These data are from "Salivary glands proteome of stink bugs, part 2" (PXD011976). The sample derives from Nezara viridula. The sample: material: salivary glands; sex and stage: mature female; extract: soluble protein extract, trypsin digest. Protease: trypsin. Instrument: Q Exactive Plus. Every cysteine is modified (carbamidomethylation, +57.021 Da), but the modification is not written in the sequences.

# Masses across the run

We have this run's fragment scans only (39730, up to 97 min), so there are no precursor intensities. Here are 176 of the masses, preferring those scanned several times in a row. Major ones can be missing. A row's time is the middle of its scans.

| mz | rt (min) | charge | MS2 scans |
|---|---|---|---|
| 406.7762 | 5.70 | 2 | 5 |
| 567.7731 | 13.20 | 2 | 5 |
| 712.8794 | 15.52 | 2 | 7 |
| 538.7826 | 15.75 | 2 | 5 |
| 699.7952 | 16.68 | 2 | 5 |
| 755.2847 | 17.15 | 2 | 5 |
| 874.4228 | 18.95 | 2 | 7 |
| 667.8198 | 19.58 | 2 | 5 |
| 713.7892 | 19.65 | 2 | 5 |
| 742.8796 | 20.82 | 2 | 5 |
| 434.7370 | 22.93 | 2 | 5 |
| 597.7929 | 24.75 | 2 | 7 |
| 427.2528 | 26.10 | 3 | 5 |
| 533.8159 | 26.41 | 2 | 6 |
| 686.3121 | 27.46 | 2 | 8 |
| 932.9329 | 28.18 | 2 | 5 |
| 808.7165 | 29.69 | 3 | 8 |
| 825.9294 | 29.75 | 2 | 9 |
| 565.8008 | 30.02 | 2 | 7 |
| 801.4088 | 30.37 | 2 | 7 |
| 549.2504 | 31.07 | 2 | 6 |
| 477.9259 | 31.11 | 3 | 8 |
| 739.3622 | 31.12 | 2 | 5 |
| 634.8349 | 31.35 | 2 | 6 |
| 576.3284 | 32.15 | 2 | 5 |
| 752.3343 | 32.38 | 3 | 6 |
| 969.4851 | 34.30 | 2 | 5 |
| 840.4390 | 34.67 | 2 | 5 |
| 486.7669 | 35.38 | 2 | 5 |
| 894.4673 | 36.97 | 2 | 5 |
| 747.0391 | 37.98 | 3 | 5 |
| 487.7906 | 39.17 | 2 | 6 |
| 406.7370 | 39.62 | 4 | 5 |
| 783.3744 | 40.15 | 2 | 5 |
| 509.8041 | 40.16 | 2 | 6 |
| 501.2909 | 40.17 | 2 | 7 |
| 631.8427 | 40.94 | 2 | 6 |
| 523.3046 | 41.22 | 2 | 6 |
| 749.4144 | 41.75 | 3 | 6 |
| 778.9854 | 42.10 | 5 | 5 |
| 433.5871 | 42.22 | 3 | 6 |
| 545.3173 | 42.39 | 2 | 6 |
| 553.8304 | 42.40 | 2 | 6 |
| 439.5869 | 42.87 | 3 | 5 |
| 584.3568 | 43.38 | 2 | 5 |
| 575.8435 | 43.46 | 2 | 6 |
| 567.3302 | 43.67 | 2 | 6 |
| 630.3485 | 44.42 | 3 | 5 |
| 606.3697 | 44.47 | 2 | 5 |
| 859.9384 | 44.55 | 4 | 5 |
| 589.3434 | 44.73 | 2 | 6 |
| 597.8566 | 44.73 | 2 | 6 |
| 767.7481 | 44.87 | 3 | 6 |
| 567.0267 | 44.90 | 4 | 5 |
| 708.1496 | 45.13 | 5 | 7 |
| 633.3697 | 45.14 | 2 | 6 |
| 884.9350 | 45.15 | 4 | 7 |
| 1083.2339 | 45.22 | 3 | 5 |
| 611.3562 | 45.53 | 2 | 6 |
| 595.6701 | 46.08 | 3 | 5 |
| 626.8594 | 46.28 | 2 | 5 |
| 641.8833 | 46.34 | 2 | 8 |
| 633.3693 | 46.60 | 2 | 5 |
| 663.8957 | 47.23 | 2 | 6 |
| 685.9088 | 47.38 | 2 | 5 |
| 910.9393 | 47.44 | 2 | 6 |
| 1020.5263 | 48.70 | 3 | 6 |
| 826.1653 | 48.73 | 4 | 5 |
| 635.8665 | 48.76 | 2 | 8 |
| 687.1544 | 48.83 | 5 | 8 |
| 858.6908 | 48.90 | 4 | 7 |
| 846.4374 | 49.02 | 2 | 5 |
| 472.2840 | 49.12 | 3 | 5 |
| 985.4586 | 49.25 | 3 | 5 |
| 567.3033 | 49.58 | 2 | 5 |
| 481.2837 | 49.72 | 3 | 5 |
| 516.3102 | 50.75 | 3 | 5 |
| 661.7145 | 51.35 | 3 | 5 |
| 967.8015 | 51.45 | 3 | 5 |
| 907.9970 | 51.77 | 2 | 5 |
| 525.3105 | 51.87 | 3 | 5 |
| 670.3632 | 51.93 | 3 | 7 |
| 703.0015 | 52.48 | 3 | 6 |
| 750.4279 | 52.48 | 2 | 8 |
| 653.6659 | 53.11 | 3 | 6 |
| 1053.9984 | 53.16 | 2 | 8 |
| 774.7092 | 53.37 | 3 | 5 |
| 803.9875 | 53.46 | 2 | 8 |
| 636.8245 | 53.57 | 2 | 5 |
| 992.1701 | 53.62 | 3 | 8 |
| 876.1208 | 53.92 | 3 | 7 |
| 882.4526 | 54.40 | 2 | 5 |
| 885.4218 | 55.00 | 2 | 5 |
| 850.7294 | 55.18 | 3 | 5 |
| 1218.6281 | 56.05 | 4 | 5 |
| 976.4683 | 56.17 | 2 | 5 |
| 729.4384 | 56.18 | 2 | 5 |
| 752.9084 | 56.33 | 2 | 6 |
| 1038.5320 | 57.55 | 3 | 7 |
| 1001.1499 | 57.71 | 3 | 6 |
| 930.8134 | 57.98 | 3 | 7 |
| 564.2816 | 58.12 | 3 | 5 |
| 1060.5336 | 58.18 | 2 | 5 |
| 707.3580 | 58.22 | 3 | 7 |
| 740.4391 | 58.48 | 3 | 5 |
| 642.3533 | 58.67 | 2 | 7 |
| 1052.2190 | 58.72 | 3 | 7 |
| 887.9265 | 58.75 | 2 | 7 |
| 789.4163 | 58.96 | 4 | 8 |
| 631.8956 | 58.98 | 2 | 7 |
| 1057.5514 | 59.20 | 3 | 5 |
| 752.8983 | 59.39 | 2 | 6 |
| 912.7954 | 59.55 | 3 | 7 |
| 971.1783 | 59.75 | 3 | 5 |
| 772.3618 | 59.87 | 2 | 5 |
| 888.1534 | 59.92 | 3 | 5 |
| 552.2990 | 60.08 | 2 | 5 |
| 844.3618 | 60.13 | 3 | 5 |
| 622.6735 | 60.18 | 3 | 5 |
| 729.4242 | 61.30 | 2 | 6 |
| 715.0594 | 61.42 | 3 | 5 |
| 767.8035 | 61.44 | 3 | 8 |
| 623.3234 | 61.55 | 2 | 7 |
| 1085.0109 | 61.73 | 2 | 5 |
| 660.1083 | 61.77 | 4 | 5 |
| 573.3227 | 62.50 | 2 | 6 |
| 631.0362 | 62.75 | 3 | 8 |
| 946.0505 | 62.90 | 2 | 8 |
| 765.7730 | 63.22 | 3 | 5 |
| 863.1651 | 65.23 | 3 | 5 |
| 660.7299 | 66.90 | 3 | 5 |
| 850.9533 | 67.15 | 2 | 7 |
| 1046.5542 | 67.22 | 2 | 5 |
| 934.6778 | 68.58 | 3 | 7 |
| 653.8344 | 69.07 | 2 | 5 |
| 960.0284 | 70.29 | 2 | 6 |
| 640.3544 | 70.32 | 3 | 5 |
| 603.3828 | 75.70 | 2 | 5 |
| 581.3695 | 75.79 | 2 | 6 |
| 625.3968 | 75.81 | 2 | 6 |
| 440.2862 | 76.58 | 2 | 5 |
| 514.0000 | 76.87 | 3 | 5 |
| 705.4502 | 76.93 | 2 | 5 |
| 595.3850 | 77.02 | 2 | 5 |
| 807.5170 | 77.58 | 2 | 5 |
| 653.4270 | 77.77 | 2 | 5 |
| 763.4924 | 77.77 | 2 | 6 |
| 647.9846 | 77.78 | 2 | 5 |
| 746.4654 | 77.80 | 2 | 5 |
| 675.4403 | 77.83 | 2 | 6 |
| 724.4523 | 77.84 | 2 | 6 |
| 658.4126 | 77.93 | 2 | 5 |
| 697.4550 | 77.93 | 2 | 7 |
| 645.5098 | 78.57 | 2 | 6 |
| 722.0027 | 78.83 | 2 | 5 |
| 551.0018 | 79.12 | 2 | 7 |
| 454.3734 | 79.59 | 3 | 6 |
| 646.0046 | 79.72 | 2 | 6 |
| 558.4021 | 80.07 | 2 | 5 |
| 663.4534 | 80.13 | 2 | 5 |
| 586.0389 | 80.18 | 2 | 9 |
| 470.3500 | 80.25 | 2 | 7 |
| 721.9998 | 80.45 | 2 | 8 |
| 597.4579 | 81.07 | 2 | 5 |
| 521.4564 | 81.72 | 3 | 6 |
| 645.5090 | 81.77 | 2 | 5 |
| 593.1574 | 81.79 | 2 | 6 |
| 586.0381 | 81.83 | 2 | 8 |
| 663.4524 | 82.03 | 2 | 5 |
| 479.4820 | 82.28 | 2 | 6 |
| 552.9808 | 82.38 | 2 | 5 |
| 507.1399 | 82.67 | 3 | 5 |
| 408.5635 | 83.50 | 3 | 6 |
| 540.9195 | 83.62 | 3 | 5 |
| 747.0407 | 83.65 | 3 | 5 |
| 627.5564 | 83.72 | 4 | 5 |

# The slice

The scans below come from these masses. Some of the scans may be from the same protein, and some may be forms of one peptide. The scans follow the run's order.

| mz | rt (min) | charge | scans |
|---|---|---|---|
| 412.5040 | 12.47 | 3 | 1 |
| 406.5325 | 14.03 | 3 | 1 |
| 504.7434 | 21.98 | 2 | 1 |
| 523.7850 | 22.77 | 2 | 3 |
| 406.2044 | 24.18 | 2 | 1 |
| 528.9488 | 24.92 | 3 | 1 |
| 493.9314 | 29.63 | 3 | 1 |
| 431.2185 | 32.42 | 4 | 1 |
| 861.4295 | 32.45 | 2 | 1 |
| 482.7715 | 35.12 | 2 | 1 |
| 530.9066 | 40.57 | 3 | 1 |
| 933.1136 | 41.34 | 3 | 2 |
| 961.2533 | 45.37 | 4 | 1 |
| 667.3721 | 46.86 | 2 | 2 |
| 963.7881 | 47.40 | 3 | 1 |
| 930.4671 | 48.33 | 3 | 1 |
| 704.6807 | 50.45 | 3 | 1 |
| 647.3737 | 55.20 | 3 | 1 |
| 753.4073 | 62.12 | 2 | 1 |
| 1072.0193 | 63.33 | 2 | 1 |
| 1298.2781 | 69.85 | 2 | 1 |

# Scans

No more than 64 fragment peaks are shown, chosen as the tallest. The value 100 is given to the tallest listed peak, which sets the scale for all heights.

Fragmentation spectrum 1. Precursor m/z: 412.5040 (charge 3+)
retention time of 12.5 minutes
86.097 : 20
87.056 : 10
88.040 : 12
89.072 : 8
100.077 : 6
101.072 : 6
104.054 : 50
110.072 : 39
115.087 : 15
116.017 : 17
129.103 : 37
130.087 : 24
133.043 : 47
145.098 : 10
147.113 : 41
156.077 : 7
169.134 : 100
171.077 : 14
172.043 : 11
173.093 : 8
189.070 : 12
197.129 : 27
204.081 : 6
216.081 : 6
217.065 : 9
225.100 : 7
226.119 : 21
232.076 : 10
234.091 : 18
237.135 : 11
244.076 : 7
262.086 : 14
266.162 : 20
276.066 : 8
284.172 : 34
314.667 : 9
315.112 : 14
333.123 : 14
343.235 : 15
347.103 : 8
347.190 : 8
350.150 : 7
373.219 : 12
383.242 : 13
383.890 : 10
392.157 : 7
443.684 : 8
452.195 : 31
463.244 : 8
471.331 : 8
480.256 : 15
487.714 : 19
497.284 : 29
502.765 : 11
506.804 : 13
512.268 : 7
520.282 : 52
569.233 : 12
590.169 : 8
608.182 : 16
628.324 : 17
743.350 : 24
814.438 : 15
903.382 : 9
Assigned peaks:
- imm N, 87.056
- imm D, 88.040
- imm M, 104.054
- imm H, 110.072
- y1-H2O, 129.103
- y1-NH3, 130.087
- a1, 133.043
- int(TA-CO), 145.098
- y1, 147.113
- int(TA), 173.093
- int(AC-CO), 204.081
- int(AC), 232.076
- a2, 234.091
- int(VH), 237.135
- b2-H2O, 244.076
- b2, 262.086
- y2-H2O, 266.162
- int(CD), 276.066
- y2, 284.172
- y5 2+, 314.667
- b3-H2O, 315.112
- b3, 333.123
- int(ACD), 347.103
- y3, 383.242
- y7-NH3 2+, 443.684
- y7 2+, 452.195
- y4-NH3, 480.256
- y8 2+, 487.714
- y4, 497.284
- b5-H2O, 590.169
- b5, 608.182
- y5, 628.324
- y6, 743.350
- y7, 903.382
Shortlist:
  CTACDMNVHK (prob. 0.99)
Protein: protein kinase C (NEZAVI_LOCUS15879, A0A9P0HV67)

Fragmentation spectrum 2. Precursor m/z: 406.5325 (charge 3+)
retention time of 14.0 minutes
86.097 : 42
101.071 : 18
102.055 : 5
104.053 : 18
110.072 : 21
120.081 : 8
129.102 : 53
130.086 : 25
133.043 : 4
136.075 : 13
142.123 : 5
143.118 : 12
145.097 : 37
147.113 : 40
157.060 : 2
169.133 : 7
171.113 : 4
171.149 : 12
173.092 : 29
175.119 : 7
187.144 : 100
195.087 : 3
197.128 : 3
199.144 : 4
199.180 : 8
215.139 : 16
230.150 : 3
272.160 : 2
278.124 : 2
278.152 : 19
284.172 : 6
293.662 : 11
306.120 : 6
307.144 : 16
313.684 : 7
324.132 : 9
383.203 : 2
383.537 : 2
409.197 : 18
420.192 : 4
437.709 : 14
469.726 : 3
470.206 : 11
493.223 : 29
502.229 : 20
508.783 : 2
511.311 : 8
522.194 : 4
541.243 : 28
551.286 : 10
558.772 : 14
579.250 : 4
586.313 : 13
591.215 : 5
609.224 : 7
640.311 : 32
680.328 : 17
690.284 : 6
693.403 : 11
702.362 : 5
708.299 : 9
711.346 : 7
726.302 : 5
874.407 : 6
Assigned peaks:
- imm L/I, 86.097
- imm E, 102.055
- imm M, 104.053
- imm H, 110.072
- y1-H2O, 129.102
- y1-NH3, 130.086
- y1, 147.113
- a2, 187.144
- int(GH), 195.087
- b2-H2O, 197.128
- b2, 215.139
- y2, 278.152
- int(EGH-H2O), 306.120
- int(EGH), 324.132
- y7 2+, 409.197
- y8 2+, 437.709
- y9-H2O 2+, 493.223
- y9 2+, 502.229
- y5, 551.286
- y10 2+, 558.772
- y6, 680.328
- y8, 874.407
Shortlist:
  TLEGHESSVMK (prob. 0.99)
Protein: U3 small nucleolar RNA-associated protein 13 C-terminal domain-containing protein (NEZAVI_LOCUS5238, A0A9P0EAX9)

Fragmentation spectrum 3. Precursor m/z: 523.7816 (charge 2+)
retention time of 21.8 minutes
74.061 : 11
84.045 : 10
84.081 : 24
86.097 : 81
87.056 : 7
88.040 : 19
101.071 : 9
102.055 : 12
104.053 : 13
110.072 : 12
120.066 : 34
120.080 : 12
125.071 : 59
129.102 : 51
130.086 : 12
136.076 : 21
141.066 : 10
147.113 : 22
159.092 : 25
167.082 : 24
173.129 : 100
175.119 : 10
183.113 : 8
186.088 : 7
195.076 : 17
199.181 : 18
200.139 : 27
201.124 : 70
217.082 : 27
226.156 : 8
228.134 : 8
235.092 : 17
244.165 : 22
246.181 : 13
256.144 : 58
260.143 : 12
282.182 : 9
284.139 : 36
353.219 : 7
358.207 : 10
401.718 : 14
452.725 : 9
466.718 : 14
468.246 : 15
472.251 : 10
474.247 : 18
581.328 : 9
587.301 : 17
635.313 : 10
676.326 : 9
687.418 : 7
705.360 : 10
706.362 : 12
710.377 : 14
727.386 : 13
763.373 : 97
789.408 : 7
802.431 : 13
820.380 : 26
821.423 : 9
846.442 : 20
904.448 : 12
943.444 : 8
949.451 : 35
Assigned peaks:
- a1, 74.061
- imm K-NH3, 84.081
- imm L/I, 86.097
- imm D, 88.040
- y1-H2O, 102.055
- imm M, 104.053
- y1, 120.066
- a2, 173.129
- b2-H2O, 183.113
- b2, 201.124
- y2-H2O, 217.082
- y2, 235.092
- int(PAL), 282.182
- int(PALA), 353.219
- y7 2+, 358.207
- int(PALAD), 468.246
- y6, 587.301
- y8, 846.442
Shortlist:
  TVMKPALADT (prob. 0.99)
Protein: U3 small nucleolar RNA-associated protein 13 C-terminal domain-containing protein (NEZAVI_LOCUS5238, A0A9P0EAX9)

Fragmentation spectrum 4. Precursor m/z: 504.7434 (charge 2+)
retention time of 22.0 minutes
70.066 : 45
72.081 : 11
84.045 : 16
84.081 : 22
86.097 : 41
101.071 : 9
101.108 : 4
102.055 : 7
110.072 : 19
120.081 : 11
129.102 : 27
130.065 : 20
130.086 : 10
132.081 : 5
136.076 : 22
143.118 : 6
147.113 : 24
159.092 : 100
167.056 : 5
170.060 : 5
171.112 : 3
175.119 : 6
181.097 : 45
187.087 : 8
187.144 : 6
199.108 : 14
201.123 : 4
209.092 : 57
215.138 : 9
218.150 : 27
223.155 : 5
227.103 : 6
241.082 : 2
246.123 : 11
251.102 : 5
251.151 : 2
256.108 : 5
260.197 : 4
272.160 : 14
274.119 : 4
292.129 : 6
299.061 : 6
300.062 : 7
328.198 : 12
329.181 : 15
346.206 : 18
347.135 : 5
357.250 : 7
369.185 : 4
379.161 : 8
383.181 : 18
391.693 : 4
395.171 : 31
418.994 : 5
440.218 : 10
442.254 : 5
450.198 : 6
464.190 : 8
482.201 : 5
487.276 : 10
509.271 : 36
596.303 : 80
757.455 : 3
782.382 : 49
Assigned peaks:
- imm P, 70.066
- imm E-H2O, 84.045
- imm K-NH3, 84.081
- imm Q, 101.071
- imm K, 101.108
- a1, 102.055
- y1-H2O, 129.102
- y1-NH3, 130.086
- imm Y, 136.076
- y1, 147.113
- imm W, 159.092
- a2, 199.108
- y2-NH3, 201.123
- b2-H2O, 209.092
- y2, 218.150
- b2, 227.103
- int(WS-CO), 246.123
- int(SY), 251.102
- int(WS-H2O), 256.108
- int(WS), 274.119
- int(YQ), 292.129
- y3-H2O, 328.198
- y3-NH3, 329.181
- y3, 346.206
- int(SYQ), 379.161
- y6-NH3 2+, 383.181
- y6 2+, 391.693
- b3-H2O, 395.171
- y7 2+, 440.218
- int(SYQA), 450.198
- b4-H2O, 482.201
- y4, 509.271
- y5, 596.303
- y6, 782.382
Shortlist:
  EPWSYQAK (prob. 0.99)
Protein: Uncharacterized protein (NEZAVI_LOCUS6353, A0A9P0ME04)

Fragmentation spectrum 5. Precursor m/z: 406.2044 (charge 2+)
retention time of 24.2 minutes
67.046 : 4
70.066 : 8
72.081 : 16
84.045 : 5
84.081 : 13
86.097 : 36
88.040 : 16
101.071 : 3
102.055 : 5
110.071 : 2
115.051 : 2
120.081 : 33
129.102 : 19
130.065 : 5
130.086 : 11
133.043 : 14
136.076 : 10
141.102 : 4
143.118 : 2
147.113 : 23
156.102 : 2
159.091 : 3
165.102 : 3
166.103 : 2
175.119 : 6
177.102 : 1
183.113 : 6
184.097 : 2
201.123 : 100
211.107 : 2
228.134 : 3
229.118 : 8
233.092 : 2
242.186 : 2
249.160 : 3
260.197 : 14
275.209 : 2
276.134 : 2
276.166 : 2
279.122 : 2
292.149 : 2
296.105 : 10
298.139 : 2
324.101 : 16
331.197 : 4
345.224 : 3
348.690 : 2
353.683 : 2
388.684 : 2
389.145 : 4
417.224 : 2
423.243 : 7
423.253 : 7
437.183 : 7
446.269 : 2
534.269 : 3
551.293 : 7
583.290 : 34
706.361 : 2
Assigned peaks: none made
Shortlist: no confident match

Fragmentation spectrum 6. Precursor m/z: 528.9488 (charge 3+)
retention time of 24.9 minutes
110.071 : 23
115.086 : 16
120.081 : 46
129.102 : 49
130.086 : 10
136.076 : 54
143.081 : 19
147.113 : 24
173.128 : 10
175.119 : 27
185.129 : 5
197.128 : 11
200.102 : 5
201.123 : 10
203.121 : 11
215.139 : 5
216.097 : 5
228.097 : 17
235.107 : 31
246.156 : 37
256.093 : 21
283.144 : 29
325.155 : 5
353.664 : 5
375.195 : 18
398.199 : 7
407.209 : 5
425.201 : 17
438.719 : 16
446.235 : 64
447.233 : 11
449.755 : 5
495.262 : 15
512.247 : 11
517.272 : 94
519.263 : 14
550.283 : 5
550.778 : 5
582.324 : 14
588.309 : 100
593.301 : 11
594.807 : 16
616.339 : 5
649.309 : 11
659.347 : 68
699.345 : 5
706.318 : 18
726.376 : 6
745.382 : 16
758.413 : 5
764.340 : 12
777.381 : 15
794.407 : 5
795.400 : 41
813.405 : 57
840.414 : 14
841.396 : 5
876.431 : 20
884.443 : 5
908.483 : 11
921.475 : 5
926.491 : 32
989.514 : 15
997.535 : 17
Assigned peaks:
- int(AA-CO), 115.086
- int(AA), 143.081
- int(IS-CO), 173.128
- y1, 175.119
- int(LA), 185.129
- int(IS), 201.123
- y2, 246.156
- y3, 375.195
- b8-H2O 2+, 398.199
- b8 2+, 407.209
- y4, 446.235
- y5, 517.272
- b5, 582.324
- y6, 588.309
- y7, 659.347
- b7, 726.376
- b8-H2O, 795.400
- b8, 813.405
- b9-H2O, 908.483
- b9, 926.491
- b10, 997.535
Shortlist:
  KPDQISGSLAAAAEAR (prob. 0.99)
Protein: Target of Myb protein 1 (NEZAVI_LOCUS8380, A0A9P0HAS7)

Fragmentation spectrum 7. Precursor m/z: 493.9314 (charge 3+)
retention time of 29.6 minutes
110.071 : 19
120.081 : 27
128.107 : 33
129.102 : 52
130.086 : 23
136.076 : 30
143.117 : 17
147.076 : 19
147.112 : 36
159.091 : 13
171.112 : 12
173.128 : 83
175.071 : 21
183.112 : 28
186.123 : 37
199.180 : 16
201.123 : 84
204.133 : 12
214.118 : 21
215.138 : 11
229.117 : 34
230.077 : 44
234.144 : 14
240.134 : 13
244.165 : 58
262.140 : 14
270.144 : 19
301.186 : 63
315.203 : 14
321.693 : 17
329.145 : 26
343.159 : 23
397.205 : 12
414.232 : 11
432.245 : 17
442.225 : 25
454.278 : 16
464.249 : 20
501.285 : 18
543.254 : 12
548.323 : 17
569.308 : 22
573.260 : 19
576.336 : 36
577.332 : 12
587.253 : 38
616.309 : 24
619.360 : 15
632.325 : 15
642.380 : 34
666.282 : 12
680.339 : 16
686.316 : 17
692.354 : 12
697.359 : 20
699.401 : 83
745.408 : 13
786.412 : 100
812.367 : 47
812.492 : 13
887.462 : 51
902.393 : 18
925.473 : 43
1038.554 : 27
Assigned peaks:
- imm H, 110.071
- y1-H2O, 129.102
- y1-NH3, 130.086
- y1, 147.112
- a2, 201.123
- b2, 229.117
- int(DNV), 329.145
- b3, 343.159
- a4, 414.232
- b4, 442.225
- y4, 454.278
- y5, 569.308
- y6-NH3, 680.339
- y6, 697.359
- y8, 925.473
- y9, 1038.554
Shortlist:
  LDNVLLDQDGHIK (prob. 0.99)
Protein: protein kinase C (NEZAVI_LOCUS15879, A0A9P0HV67)

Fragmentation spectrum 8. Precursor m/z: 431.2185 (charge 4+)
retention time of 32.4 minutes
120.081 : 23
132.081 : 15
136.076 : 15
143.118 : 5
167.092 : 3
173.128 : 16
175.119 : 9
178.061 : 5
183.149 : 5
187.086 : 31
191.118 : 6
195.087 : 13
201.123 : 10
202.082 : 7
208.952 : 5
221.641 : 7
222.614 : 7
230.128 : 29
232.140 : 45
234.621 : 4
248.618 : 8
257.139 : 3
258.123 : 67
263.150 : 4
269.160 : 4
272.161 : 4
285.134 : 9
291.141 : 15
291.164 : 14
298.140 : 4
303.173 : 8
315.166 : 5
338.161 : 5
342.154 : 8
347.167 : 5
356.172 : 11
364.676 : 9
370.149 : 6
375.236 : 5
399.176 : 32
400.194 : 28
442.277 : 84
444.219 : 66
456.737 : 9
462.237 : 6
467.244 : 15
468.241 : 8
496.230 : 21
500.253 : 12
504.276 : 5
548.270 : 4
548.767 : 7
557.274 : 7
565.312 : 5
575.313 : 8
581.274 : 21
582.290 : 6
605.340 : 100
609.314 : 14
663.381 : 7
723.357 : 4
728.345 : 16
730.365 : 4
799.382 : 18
Assigned peaks:
- imm F, 120.081
- a2, 167.092
- int(SL-CO), 173.128
- y1, 175.119
- b2, 195.087
- int(SL), 201.123
- int(NS), 202.082
- y4 2+, 222.614
- y2, 232.140
- b5 2+, 248.618
- int(HF-CO), 257.139
- int(SLA), 272.161
- int(HF), 285.134
- y5 2+, 291.141
- int(INS), 315.166
- b3, 342.154
- y3, 347.167
- int(AFH), 356.172
- y6 2+, 364.676
- b4, 399.176
- y7 2+, 400.194
- y4, 444.219
- y8 2+, 456.737
- b9 2+, 462.237
- b5, 496.230
- y9 2+, 500.253
- y10-H2O 2+, 548.270
- y10-NH3 2+, 548.767
- y10 2+, 557.274
- y5, 581.274
- b6, 609.314
- b7, 723.357
- y6, 728.345
- y7, 799.382
Shortlist:
  GHFGPINSLAFHPDGR (prob. 0.99)
Protein: Eukaryotic translation initiation factor 3 subunit I (NEZAVI_LOCUS1884, A0A9P0E2W8)

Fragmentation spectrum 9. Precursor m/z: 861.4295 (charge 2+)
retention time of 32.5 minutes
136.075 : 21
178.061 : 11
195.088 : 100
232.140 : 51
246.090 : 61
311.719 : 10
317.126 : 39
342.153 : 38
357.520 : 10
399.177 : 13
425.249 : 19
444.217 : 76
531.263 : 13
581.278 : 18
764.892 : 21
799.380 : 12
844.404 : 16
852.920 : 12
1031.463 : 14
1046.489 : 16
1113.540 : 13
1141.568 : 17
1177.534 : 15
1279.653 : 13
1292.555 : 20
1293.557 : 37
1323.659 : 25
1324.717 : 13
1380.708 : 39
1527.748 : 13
The same neutral mass as scan 8, at another charge and at about the same time. The peaks in common include scan 8's b2, b3, b4, y2, y4, y5 and y7.
Assigned peaks:
- b2, 195.088
- y2, 232.140
- b3, 342.153
- b4, 399.177
- y4, 444.217
- y5, 581.278
- y7, 799.380
- prec-NH3 2+, 852.920
- y10, 1113.540
- b11, 1141.568
- y12, 1323.659
- y13, 1380.708
- y14, 1527.748
Shortlist:
  GHFGPINSLAFHPDGR (prob. 0.99)
Protein: Eukaryotic translation initiation factor 3 subunit I (NEZAVI_LOCUS1884, A0A9P0E2W8)

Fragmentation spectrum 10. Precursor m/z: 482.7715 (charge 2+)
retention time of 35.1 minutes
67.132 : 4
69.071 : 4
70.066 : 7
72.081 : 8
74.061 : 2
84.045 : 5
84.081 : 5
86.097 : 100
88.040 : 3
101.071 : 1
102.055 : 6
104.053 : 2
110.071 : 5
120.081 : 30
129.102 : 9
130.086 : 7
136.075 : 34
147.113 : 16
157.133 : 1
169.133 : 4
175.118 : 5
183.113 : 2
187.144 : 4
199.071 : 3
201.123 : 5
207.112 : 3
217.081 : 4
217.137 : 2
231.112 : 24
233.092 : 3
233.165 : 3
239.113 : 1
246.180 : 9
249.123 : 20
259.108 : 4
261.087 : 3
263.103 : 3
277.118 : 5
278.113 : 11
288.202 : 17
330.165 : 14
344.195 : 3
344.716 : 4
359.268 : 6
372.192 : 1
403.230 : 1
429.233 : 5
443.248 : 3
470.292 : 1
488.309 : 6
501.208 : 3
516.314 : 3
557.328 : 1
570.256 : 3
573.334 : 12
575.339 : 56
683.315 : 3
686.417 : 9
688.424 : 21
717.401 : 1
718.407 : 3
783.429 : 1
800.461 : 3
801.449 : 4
Assigned peaks:
- imm V, 72.081
- imm E-H2O, 84.045
- imm K-NH3, 84.081
- imm L/I, 86.097
- a1, 102.055
- imm F, 120.081
- y1-H2O, 129.102
- y1-NH3, 130.086
- y1, 147.113
- int(IS-H2O), 183.113
- int(SE-H2O), 199.071
- int(IS), 201.123
- int(SE), 217.081
- y2, 246.180
- a2, 249.123
- b2-H2O, 259.108
- b2, 277.118
- int(ISE), 330.165
- y6 2+, 344.716
- y3, 359.268
- b3-H2O, 372.192
- int(SELV), 429.233
- int(ISEL), 443.248
- y4-H2O, 470.292
- y4, 488.309
- y5-H2O, 557.328
- y5, 575.339
- y6, 688.424
Shortlist:
  EFISELVK (prob. 0.99)
Protein: Target of Myb protein 1 (NEZAVI_LOCUS8380, A0A9P0HAS7)
Another precursor seems to contribute: YNLGLDLR (2+), giving y1 175.118, b2 278.113, y2 288.202, y3 403.230, y4 516.314, y5 573.334, y6 686.417, y7 800.461

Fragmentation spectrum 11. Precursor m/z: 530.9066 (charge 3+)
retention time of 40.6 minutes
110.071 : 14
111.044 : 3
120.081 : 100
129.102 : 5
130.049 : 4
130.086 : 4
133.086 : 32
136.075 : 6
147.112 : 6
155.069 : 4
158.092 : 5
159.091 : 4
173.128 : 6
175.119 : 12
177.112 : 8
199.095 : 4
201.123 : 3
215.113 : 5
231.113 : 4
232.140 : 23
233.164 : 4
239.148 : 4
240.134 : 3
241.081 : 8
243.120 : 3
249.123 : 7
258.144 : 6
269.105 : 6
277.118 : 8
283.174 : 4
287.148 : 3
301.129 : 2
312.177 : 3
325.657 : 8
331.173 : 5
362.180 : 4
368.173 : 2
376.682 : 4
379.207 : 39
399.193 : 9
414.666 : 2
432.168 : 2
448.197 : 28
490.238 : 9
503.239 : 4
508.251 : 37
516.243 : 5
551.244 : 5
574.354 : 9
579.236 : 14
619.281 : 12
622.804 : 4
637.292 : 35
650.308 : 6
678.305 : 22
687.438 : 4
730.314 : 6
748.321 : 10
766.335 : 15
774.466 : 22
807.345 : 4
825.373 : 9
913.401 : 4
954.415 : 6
Assigned peaks:
- imm H, 110.071
- imm F, 120.081
- imm Y, 136.075
- y1-NH3, 158.092
- y1, 175.119
- y2-NH3, 215.113
- y2, 232.140
- int(FE-CO), 249.123
- int(HM), 269.105
- int(FE), 277.118
- int(YH), 301.129
- y3-NH3, 362.180
- int(HMV), 368.173
- y3, 379.207
- int(YHM), 432.168
- b3, 448.197
- y4-H2O, 490.238
- y4, 508.251
- a4, 551.244
- b4, 579.236
- y5-H2O, 619.281
- y5, 637.292
- a5, 650.308
- b5, 678.305
- y6-H2O, 748.321
- y6, 766.335
- b6, 825.373
- y7, 913.401
- b7, 954.415
Shortlist:
  FYHMVFEEEFGR (prob. 0.99)
Protein: Eukaryotic translation initiation factor 3 subunit I (NEZAVI_LOCUS1884, A0A9P0E2W8)

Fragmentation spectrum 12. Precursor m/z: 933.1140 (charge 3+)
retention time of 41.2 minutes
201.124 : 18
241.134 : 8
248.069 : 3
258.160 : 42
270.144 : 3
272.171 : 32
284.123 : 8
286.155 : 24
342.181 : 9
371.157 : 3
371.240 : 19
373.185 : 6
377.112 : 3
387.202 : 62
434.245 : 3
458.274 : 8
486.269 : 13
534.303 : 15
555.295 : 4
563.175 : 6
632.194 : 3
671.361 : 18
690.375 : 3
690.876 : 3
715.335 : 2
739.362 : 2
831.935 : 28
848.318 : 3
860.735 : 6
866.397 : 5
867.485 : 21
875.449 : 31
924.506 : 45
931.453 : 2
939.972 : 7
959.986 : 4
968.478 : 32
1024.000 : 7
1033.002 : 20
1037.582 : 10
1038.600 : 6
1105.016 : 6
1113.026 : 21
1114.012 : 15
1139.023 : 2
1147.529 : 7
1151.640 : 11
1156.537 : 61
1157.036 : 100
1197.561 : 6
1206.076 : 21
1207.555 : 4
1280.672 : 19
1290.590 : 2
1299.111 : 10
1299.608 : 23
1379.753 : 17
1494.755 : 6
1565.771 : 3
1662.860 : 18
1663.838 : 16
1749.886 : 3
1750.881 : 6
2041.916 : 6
Assigned peaks:
- b2, 201.124
- int(SC), 248.069
- int(VW-CO), 258.160
- y2, 272.171
- int(PAD), 284.123
- int(VW), 286.155
- int(GESP), 371.157
- y3, 371.240
- int(WVS), 373.185
- int(SCE), 377.112
- b3, 387.202
- y7 2+, 434.245
- a4, 458.274
- b4, 486.269
- y4, 534.303
- b5-H2O, 555.295
- y5, 671.361
- y12 2+, 690.375
- y12 2+ 13C, 690.876
- y15 2+, 831.935
- y7, 867.485
- y16 2+, 875.449
- y8, 924.506
- y17-NH3 2+, 931.453
- y17 2+, 939.972
- y18 2+, 968.478
- y19-H2O 2+, 1024.000
- y19 2+, 1033.002
- y9, 1037.582
- y20 2+, 1113.026
- y21-H2O 2+, 1147.529
- y10, 1151.640
- y21 2+, 1156.537
- y21 2+ 13C, 1157.036
- y22-NH3 2+, 1197.561
- y22 2+, 1206.076
- y11, 1280.672
- y23-NH3 2+, 1290.590
- y23 2+, 1299.111
- y23 2+ 13C, 1299.608
- y12, 1379.753
- y13, 1494.755
- y15, 1662.860
- y16, 1749.886
- y16 13C, 1750.881
Shortlist:
  TVWVSCEGESPADVENLGPVHYVPR (prob. 0.99)
Protein: Uncharacterized protein (NEZAVI_LOCUS6353, A0A9P0ME04)

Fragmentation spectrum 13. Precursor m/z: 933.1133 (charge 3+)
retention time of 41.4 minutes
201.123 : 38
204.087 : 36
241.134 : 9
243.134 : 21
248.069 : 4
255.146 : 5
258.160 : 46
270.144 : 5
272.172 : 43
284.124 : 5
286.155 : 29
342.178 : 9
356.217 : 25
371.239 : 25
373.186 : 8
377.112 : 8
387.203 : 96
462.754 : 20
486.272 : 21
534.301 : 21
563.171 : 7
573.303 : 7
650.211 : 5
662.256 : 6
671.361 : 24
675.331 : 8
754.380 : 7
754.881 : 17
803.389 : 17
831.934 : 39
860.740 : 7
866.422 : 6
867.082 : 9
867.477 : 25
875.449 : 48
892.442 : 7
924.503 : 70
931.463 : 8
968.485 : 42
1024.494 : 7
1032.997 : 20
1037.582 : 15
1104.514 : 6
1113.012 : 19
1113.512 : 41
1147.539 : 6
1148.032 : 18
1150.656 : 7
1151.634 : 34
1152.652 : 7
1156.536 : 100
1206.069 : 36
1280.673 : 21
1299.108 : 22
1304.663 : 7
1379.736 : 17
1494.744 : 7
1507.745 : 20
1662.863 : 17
Same precursor as scan 12 and at about the same time. The peaks in common include scan 12's y15 2+, y16 2+, y18 2+, y19 2+, y20 2+, y21 2+, y22 2+ and y23 2+.
Assigned peaks:
- b2, 201.123
- int(SC), 248.069
- y2-NH3, 255.146
- int(VW-CO), 258.160
- y2, 272.172
- int(PAD), 284.124
- int(VW), 286.155
- y3, 371.239
- int(WVS), 373.186
- int(SCE), 377.112
- b3, 387.203
- y8 2+, 462.754
- b4, 486.272
- y4, 534.301
- b5, 573.303
- y5, 671.361
- y15 2+, 831.934
- y7, 867.477
- y16 2+, 875.449
- y8, 924.503
- y17-NH3 2+, 931.463
- y18 2+, 968.485
- y19-NH3 2+, 1024.494
- y19 2+, 1032.997
- y9, 1037.582
- y20-NH3 2+, 1104.514
- y20 2+, 1113.012
- y20 2+ 13C, 1113.512
- y21-H2O 2+, 1147.539
- y21-NH3 2+, 1148.032
- y10, 1151.634
- y21 2+, 1156.536
- y22 2+, 1206.069
- y11, 1280.673
- y23 2+, 1299.108
- y12, 1379.736
- y15, 1662.863
Shortlist:
  TVWVSCEGESPADVENLGPVHYVPR (prob. 0.99)
Protein: Uncharacterized protein (NEZAVI_LOCUS6353, A0A9P0ME04)

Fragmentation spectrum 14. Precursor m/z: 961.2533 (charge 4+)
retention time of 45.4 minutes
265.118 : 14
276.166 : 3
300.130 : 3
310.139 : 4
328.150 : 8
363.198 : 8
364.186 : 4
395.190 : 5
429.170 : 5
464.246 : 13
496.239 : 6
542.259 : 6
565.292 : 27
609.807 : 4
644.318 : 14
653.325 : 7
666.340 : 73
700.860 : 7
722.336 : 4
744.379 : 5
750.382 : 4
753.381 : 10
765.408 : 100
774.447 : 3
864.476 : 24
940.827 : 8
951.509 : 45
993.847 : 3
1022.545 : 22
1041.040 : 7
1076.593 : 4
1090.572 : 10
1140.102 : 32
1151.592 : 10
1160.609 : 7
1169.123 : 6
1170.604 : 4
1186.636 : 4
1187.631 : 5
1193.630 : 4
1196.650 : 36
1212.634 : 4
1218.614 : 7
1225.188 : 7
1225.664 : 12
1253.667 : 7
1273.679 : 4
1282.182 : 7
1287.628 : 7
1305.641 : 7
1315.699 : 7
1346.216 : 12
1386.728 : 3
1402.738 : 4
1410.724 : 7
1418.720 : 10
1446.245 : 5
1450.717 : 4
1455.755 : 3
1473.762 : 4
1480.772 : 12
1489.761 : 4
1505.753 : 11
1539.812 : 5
Assigned peaks:
- b2, 265.118
- y2, 276.166
- int(GGGQ), 300.130
- y3, 363.198
- b3, 364.186
- y4, 464.246
- y5, 565.292
- b11 2+, 609.807
- b12-H2O 2+, 644.318
- b12 2+, 653.325
- y6, 666.340
- b13-H2O 2+, 700.860
- b14-H2O 2+, 744.379
- b6, 750.382
- b14 2+, 753.381
- y7, 765.408
- y8, 864.476
- b27 3+, 940.827
- y9, 951.509
- y10, 1022.545
- b19 2+, 1041.040
- b20 2+, 1090.572
- b21 2+, 1140.102
- y11, 1151.592
- b34 3+, 1160.609
- y23 2+, 1169.123
- b22-H2O 2+, 1187.631
- b22 2+, 1196.650
- y24 2+, 1212.634
- b11, 1218.614
- b24 2+, 1253.667
- b25 2+, 1282.182
- b12-H2O, 1287.628
- b12, 1305.641
- b26 2+, 1346.216
- b27 2+, 1410.724
- b13, 1418.720
- b28 2+, 1446.245
- y15, 1450.717
- b29-H2O 2+, 1480.772
- b29 2+, 1489.761
- b14, 1505.753
Shortlist:
  TYVTERPVNSASISPILDHVVLGGGQEASVVTTTSTR (prob. 0.99)
Protein: Eukaryotic translation initiation factor 3 subunit I (NEZAVI_LOCUS1884, A0A9P0E2W8)

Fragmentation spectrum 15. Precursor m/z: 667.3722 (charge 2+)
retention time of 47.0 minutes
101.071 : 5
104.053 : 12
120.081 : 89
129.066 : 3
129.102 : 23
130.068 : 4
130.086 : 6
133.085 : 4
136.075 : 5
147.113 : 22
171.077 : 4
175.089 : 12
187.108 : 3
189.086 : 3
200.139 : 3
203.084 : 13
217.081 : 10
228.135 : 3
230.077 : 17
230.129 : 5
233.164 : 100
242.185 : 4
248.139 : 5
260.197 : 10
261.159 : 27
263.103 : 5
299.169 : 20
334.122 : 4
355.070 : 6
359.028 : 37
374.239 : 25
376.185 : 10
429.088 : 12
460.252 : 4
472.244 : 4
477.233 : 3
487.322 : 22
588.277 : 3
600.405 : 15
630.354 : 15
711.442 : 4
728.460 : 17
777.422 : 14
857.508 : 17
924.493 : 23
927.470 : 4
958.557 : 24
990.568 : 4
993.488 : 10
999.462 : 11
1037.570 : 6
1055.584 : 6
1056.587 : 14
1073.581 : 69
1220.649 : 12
Assigned peaks:
- imm Q, 101.071
- imm F, 120.081
- y1-H2O, 129.102
- y1-NH3, 130.086
- y1, 147.113
- int(DT-CO), 189.086
- int(LN-CO), 200.139
- int(DT), 217.081
- int(LN), 228.135
- a2, 233.164
- y2-H2O, 242.185
- y2, 260.197
- b2, 261.159
- int(FD), 263.103
- y3, 374.239
- b3, 376.185
- b4, 477.233
- y4, 487.322
- y5, 600.405
- y6-NH3, 711.442
- y6, 728.460
- y7, 857.508
- y8, 958.557
- y9, 1073.581
- y10, 1220.649
Shortlist:
  LFDTEQLLNLK (prob. 0.99)
Protein: Eukaryotic translation initiation factor 3 subunit I (NEZAVI_LOCUS1884, A0A9P0E2W8)

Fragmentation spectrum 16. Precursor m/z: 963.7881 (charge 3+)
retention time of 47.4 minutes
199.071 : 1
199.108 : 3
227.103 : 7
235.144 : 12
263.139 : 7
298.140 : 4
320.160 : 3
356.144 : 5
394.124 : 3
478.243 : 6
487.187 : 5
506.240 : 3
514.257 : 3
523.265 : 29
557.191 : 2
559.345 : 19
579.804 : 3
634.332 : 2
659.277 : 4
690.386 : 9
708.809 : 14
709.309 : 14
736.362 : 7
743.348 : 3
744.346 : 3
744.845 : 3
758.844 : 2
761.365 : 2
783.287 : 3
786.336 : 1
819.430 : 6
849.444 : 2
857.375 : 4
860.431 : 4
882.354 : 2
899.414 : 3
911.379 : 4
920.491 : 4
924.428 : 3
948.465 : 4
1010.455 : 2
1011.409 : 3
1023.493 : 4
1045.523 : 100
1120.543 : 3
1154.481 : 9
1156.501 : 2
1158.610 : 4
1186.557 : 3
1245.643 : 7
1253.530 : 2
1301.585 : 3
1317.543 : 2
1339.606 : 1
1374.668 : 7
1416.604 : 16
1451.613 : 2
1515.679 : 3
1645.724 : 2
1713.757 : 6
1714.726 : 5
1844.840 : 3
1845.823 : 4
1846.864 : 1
Assigned peaks:
- int(PT), 199.108
- int(PE), 227.103
- a2, 235.144
- b2, 263.139
- b3, 320.160
- int(PEE), 356.144
- int(YDD), 394.124
- a4, 478.243
- int(PEEM), 487.187
- b4, 506.240
- y9-H2O 2+, 514.257
- y9 2+, 523.265
- int(YYDD), 557.191
- y5, 559.345
- y10 2+, 579.804
- b5, 634.332
- y6, 690.386
- b11 2+, 708.809
- b11 2+ 13C, 709.309
- int(PEYYDD), 783.287
- y7, 819.430
- b14-H2O 2+, 857.375
- b7, 860.431
- y8, 948.465
- b8, 1023.493
- y9, 1045.523
- y10, 1158.610
- b9, 1186.557
- y11, 1245.643
- b10, 1301.585
- b11, 1416.604
- b12, 1515.679
- b14-H2O, 1713.757
- b14-NH3, 1714.726
- b15, 1844.840
Shortlist:
  VYGWKPEYYDDVESLPEEMPTTLK (prob. 0.99)
Protein: Uncharacterized protein (NEZAVI_LOCUS6353, A0A9P0ME04)

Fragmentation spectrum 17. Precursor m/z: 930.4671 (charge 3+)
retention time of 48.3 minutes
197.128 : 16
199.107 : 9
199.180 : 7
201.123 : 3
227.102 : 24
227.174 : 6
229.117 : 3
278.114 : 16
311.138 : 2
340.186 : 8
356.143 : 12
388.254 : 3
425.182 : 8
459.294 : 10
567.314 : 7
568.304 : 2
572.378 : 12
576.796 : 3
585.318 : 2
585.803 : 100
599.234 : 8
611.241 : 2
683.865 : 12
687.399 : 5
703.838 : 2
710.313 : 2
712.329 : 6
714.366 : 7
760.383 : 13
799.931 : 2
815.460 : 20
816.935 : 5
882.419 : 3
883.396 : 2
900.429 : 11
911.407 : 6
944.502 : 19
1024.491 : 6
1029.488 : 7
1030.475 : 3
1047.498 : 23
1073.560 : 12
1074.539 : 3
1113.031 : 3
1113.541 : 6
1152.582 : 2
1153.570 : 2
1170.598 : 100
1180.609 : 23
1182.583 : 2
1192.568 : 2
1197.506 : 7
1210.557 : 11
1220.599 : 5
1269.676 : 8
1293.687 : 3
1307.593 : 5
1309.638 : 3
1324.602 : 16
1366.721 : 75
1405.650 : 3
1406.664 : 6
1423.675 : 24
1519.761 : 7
Assigned peaks:
- int(VP), 197.128
- int(PE-CO), 199.107
- a2, 199.180
- int(DL-CO), 201.123
- int(PE), 227.102
- b2, 227.174
- int(DL), 229.117
- int(YN), 278.114
- int(FY), 311.138
- int(PEE), 356.143
- y3, 388.254
- int(FYN), 425.182
- y4, 459.294
- b5-H2O, 567.314
- b5-NH3, 568.304
- y5, 572.378
- y11-H2O 2+, 576.796
- b5, 585.318
- y11 2+, 585.803
- y13 2+, 683.865
- y6, 687.399
- b6, 714.366
- y8, 815.460
- b8-H2O, 882.419
- b8-NH3, 883.396
- b8, 900.429
- y9, 944.502
- b9-H2O, 1029.488
- b9-NH3, 1030.475
- b9, 1047.498
- y11-H2O, 1152.582
- y11-NH3, 1153.570
- y11, 1170.598
- b10, 1210.557
- y12, 1269.676
- b11-NH3, 1307.593
- b11, 1324.602
- y13, 1366.721
- b12-H2O, 1405.650
- b12, 1423.675
Shortlist:
  LLTQEEGEFYNVPVPEEGADLAQLK (prob. 0.99)
Protein: protein kinase C (NEZAVI_LOCUS15879, A0A9P0HV67)

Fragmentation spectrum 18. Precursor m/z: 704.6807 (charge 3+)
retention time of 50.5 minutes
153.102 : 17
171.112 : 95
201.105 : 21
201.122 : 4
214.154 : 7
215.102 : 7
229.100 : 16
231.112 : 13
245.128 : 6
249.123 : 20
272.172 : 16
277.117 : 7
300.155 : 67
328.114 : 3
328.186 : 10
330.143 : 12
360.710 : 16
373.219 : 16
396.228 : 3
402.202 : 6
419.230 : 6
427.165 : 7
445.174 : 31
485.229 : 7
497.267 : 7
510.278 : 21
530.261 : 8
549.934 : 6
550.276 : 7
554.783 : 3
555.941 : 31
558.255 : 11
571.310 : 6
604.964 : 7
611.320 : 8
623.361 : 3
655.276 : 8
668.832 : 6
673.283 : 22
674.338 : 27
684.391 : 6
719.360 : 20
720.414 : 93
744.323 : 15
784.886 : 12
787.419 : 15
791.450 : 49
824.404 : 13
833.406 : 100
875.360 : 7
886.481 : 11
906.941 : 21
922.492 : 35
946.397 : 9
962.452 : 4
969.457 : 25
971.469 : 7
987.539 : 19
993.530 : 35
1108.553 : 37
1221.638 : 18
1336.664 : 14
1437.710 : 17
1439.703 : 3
Assigned peaks:
- b2-H2O, 153.102
- b2, 171.112
- int(PM-CO), 201.105
- int(PM), 229.100
- int(FP), 245.128
- int(EF-CO), 249.123
- y2, 272.172
- int(EF), 277.117
- b3, 300.155
- y6 2+, 360.710
- y3, 373.219
- y7 2+, 396.228
- int(PMTD), 445.174
- y9 2+, 497.267
- y4, 510.278
- y10 2+, 554.783
- int(PMTDL), 558.255
- y16 3+, 604.964
- y11 2+, 611.320
- y5, 623.361
- y12 2+, 668.832
- int(PMTDLD), 673.283
- y13 2+, 719.360
- y6, 720.414
- y14 2+, 784.886
- y7, 791.450
- y15-H2O 2+, 824.404
- y15 2+, 833.406
- y16 2+, 906.941
- y8, 922.492
- y17-H2O 2+, 962.452
- b18 2+, 969.457
- y17 2+, 971.469
- y9, 993.530
- y10, 1108.553
- y11, 1221.638
- y12, 1336.664
- y13, 1437.710
Shortlist:
  GIEFPMTDLDAMAPIHTPR (prob. 0.99)
Protein: Target of Myb protein 1 (NEZAVI_LOCUS8380, A0A9P0HAS7)

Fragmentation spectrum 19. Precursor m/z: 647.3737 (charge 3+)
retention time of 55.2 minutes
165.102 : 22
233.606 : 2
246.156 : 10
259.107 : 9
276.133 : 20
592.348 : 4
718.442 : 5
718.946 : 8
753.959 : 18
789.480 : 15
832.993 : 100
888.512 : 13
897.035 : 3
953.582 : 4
Assigned peaks:
- y2, 246.156
- b2-NH3, 259.107
- b2, 276.133
- y13 2+, 718.442
- y14 2+, 753.959
- y15 2+, 789.480
- y16 2+, 832.993
- y17-NH3 2+, 888.512
- y17 2+, 897.035
- y9, 953.582
Shortlist:
  FQSAAVNLRPLLAALEAR (prob. 0.90)
Protein: Conserved oligomeric Golgi complex subunit 3 (NEZAVI_LOCUS7977, A0A9P0HA93)

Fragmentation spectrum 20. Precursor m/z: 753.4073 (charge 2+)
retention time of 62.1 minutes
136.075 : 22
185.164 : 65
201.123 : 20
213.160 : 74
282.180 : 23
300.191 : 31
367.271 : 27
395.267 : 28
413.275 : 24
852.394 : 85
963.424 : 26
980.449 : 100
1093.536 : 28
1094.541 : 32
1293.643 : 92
Assigned peaks:
- a2, 185.164
- int(LS), 201.123
- b2, 213.160
- b3-H2O, 282.180
- b3, 300.191
- b4-H2O, 395.267
- b4, 413.275
- y7, 852.394
- y8-NH3, 963.424
- y8, 980.449
- y9, 1093.536
- y9 13C, 1094.541
- y11, 1293.643
Shortlist:
  VLSLIQSWADAFR (prob. 0.90)
Protein: Target of Myb protein 1 (NEZAVI_LOCUS8380, A0A9P0HAS7)

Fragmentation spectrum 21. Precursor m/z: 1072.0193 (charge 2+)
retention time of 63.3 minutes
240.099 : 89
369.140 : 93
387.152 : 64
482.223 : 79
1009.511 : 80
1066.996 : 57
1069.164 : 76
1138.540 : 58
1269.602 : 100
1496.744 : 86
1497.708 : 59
Assigned peaks:
- b2-H2O, 240.099
- b3-H2O, 369.140
- b3, 387.152
- b4-H2O, 482.223
- y9, 1009.511
- y10, 1138.540
- y11, 1269.602
- y13, 1496.744
Shortlist:
  EQELFNLMESEDFLSALK (prob. 0.90)
Protein: U3 small nucleolar RNA-associated protein 13 C-terminal domain-containing protein (NEZAVI_LOCUS5238, A0A9P0EAX9)

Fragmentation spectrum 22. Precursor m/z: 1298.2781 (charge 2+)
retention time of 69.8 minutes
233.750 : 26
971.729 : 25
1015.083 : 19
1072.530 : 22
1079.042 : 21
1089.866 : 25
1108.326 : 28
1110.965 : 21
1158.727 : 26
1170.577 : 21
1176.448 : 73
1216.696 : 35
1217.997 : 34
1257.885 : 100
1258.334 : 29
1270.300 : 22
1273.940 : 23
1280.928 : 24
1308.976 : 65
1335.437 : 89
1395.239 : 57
Assigned peaks: none made
Shortlist: unidentified

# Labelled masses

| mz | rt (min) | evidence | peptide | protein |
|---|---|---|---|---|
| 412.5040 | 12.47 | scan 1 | CTACDMNVHK | protein kinase C (A0A9P0HV67) |
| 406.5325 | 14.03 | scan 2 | TLEGHESSVMK | U3 small nucleolar RNA-associated protein 13 C-terminal domain-containing protein (A0A9P0EAX9) |
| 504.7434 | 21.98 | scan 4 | EPWSYQAK | Uncharacterized protein (A0A9P0ME04) |
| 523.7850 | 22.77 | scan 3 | TVMKPALADT | U3 small nucleolar RNA-associated protein 13 C-terminal domain-containing protein (A0A9P0EAX9) |
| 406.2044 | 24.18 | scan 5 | unlabelled | - |
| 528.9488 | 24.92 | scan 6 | KPDQISGSLAAAAEAR | Target of Myb protein 1 (A0A9P0HAS7) |
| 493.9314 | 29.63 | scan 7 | LDNVLLDQDGHIK | protein kinase C (A0A9P0HV67) |
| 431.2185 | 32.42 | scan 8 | GHFGPINSLAFHPDGR | Eukaryotic translation initiation factor 3 subunit I (A0A9P0E2W8) |
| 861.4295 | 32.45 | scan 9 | GHFGPINSLAFHPDGR | Eukaryotic translation initiation factor 3 subunit I (A0A9P0E2W8) |
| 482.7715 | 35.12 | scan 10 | EFISELVK | Target of Myb protein 1 (A0A9P0HAS7) |
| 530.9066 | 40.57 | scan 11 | FYHMVFEEEFGR | Eukaryotic translation initiation factor 3 subunit I (A0A9P0E2W8) |
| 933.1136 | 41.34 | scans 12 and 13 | TVWVSCEGESPADVENLGPVHYVPR | Uncharacterized protein (A0A9P0ME04) |
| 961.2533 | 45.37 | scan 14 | TYVTERPVNSASISPILDHVVLGGGQEASVVTTTSTR | Eukaryotic translation initiation factor 3 subunit I (A0A9P0E2W8) |
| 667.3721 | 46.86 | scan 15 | LFDTEQLLNLK | Eukaryotic translation initiation factor 3 subunit I (A0A9P0E2W8) |
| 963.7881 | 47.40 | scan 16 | VYGWKPEYYDDVESLPEEMPTTLK | Uncharacterized protein (A0A9P0ME04) |
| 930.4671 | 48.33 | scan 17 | LLTQEEGEFYNVPVPEEGADLAQLK | protein kinase C (A0A9P0HV67) |
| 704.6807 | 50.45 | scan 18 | GIEFPMTDLDAMAPIHTPR | Target of Myb protein 1 (A0A9P0HAS7) |
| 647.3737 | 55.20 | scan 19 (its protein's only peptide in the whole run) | FQSAAVNLRPLLAALEAR | Conserved oligomeric Golgi complex subunit 3 (A0A9P0HA93) (rests on one peptide) |
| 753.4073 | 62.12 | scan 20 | VLSLIQSWADAFR | Target of Myb protein 1 (A0A9P0HAS7) |
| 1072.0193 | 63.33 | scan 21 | EQELFNLMESEDFLSALK | U3 small nucleolar RNA-associated protein 13 C-terminal domain-containing protein (A0A9P0EAX9) |
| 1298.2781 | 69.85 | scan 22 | unlabelled | - |

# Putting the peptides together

- Scans 1, 7 and 17: 3 peptides of protein kinase C (NEZAVI_LOCUS15879, A0A9P0HV67). These scans cover residues 12-21, 156-180 and 341-353 of its 543 residues.
- Scans 2, 3 and 21: 3 peptides of U3 small nucleolar RNA-associated protein 13 C-terminal domain-containing protein (NEZAVI_LOCUS5238, A0A9P0EAX9). These scans cover residues 563-573, 659-676 and 786-795 of its 795 residues.
- Scans 4, 12, 13 and 16: 3 peptides of Uncharacterized protein (NEZAVI_LOCUS6353, A0A9P0ME04). These scans cover residues 20-27, 195-218 and 234-258 of its 321 residues.
- Scans 6, 10, 18 and 20: 4 peptides of Target of Myb protein 1 (NEZAVI_LOCUS8380, A0A9P0HAS7). These scans cover residues 98-105, 133-145, 164-182 and 394-409 of its 510 residues.
- Scans 8, 9, 11, 14 and 15: 4 peptides of Eukaryotic translation initiation factor 3 subunit I (NEZAVI_LOCUS1884, A0A9P0E2W8). These scans cover residues 213-260, 268-279 and 282-297 of its 324 residues.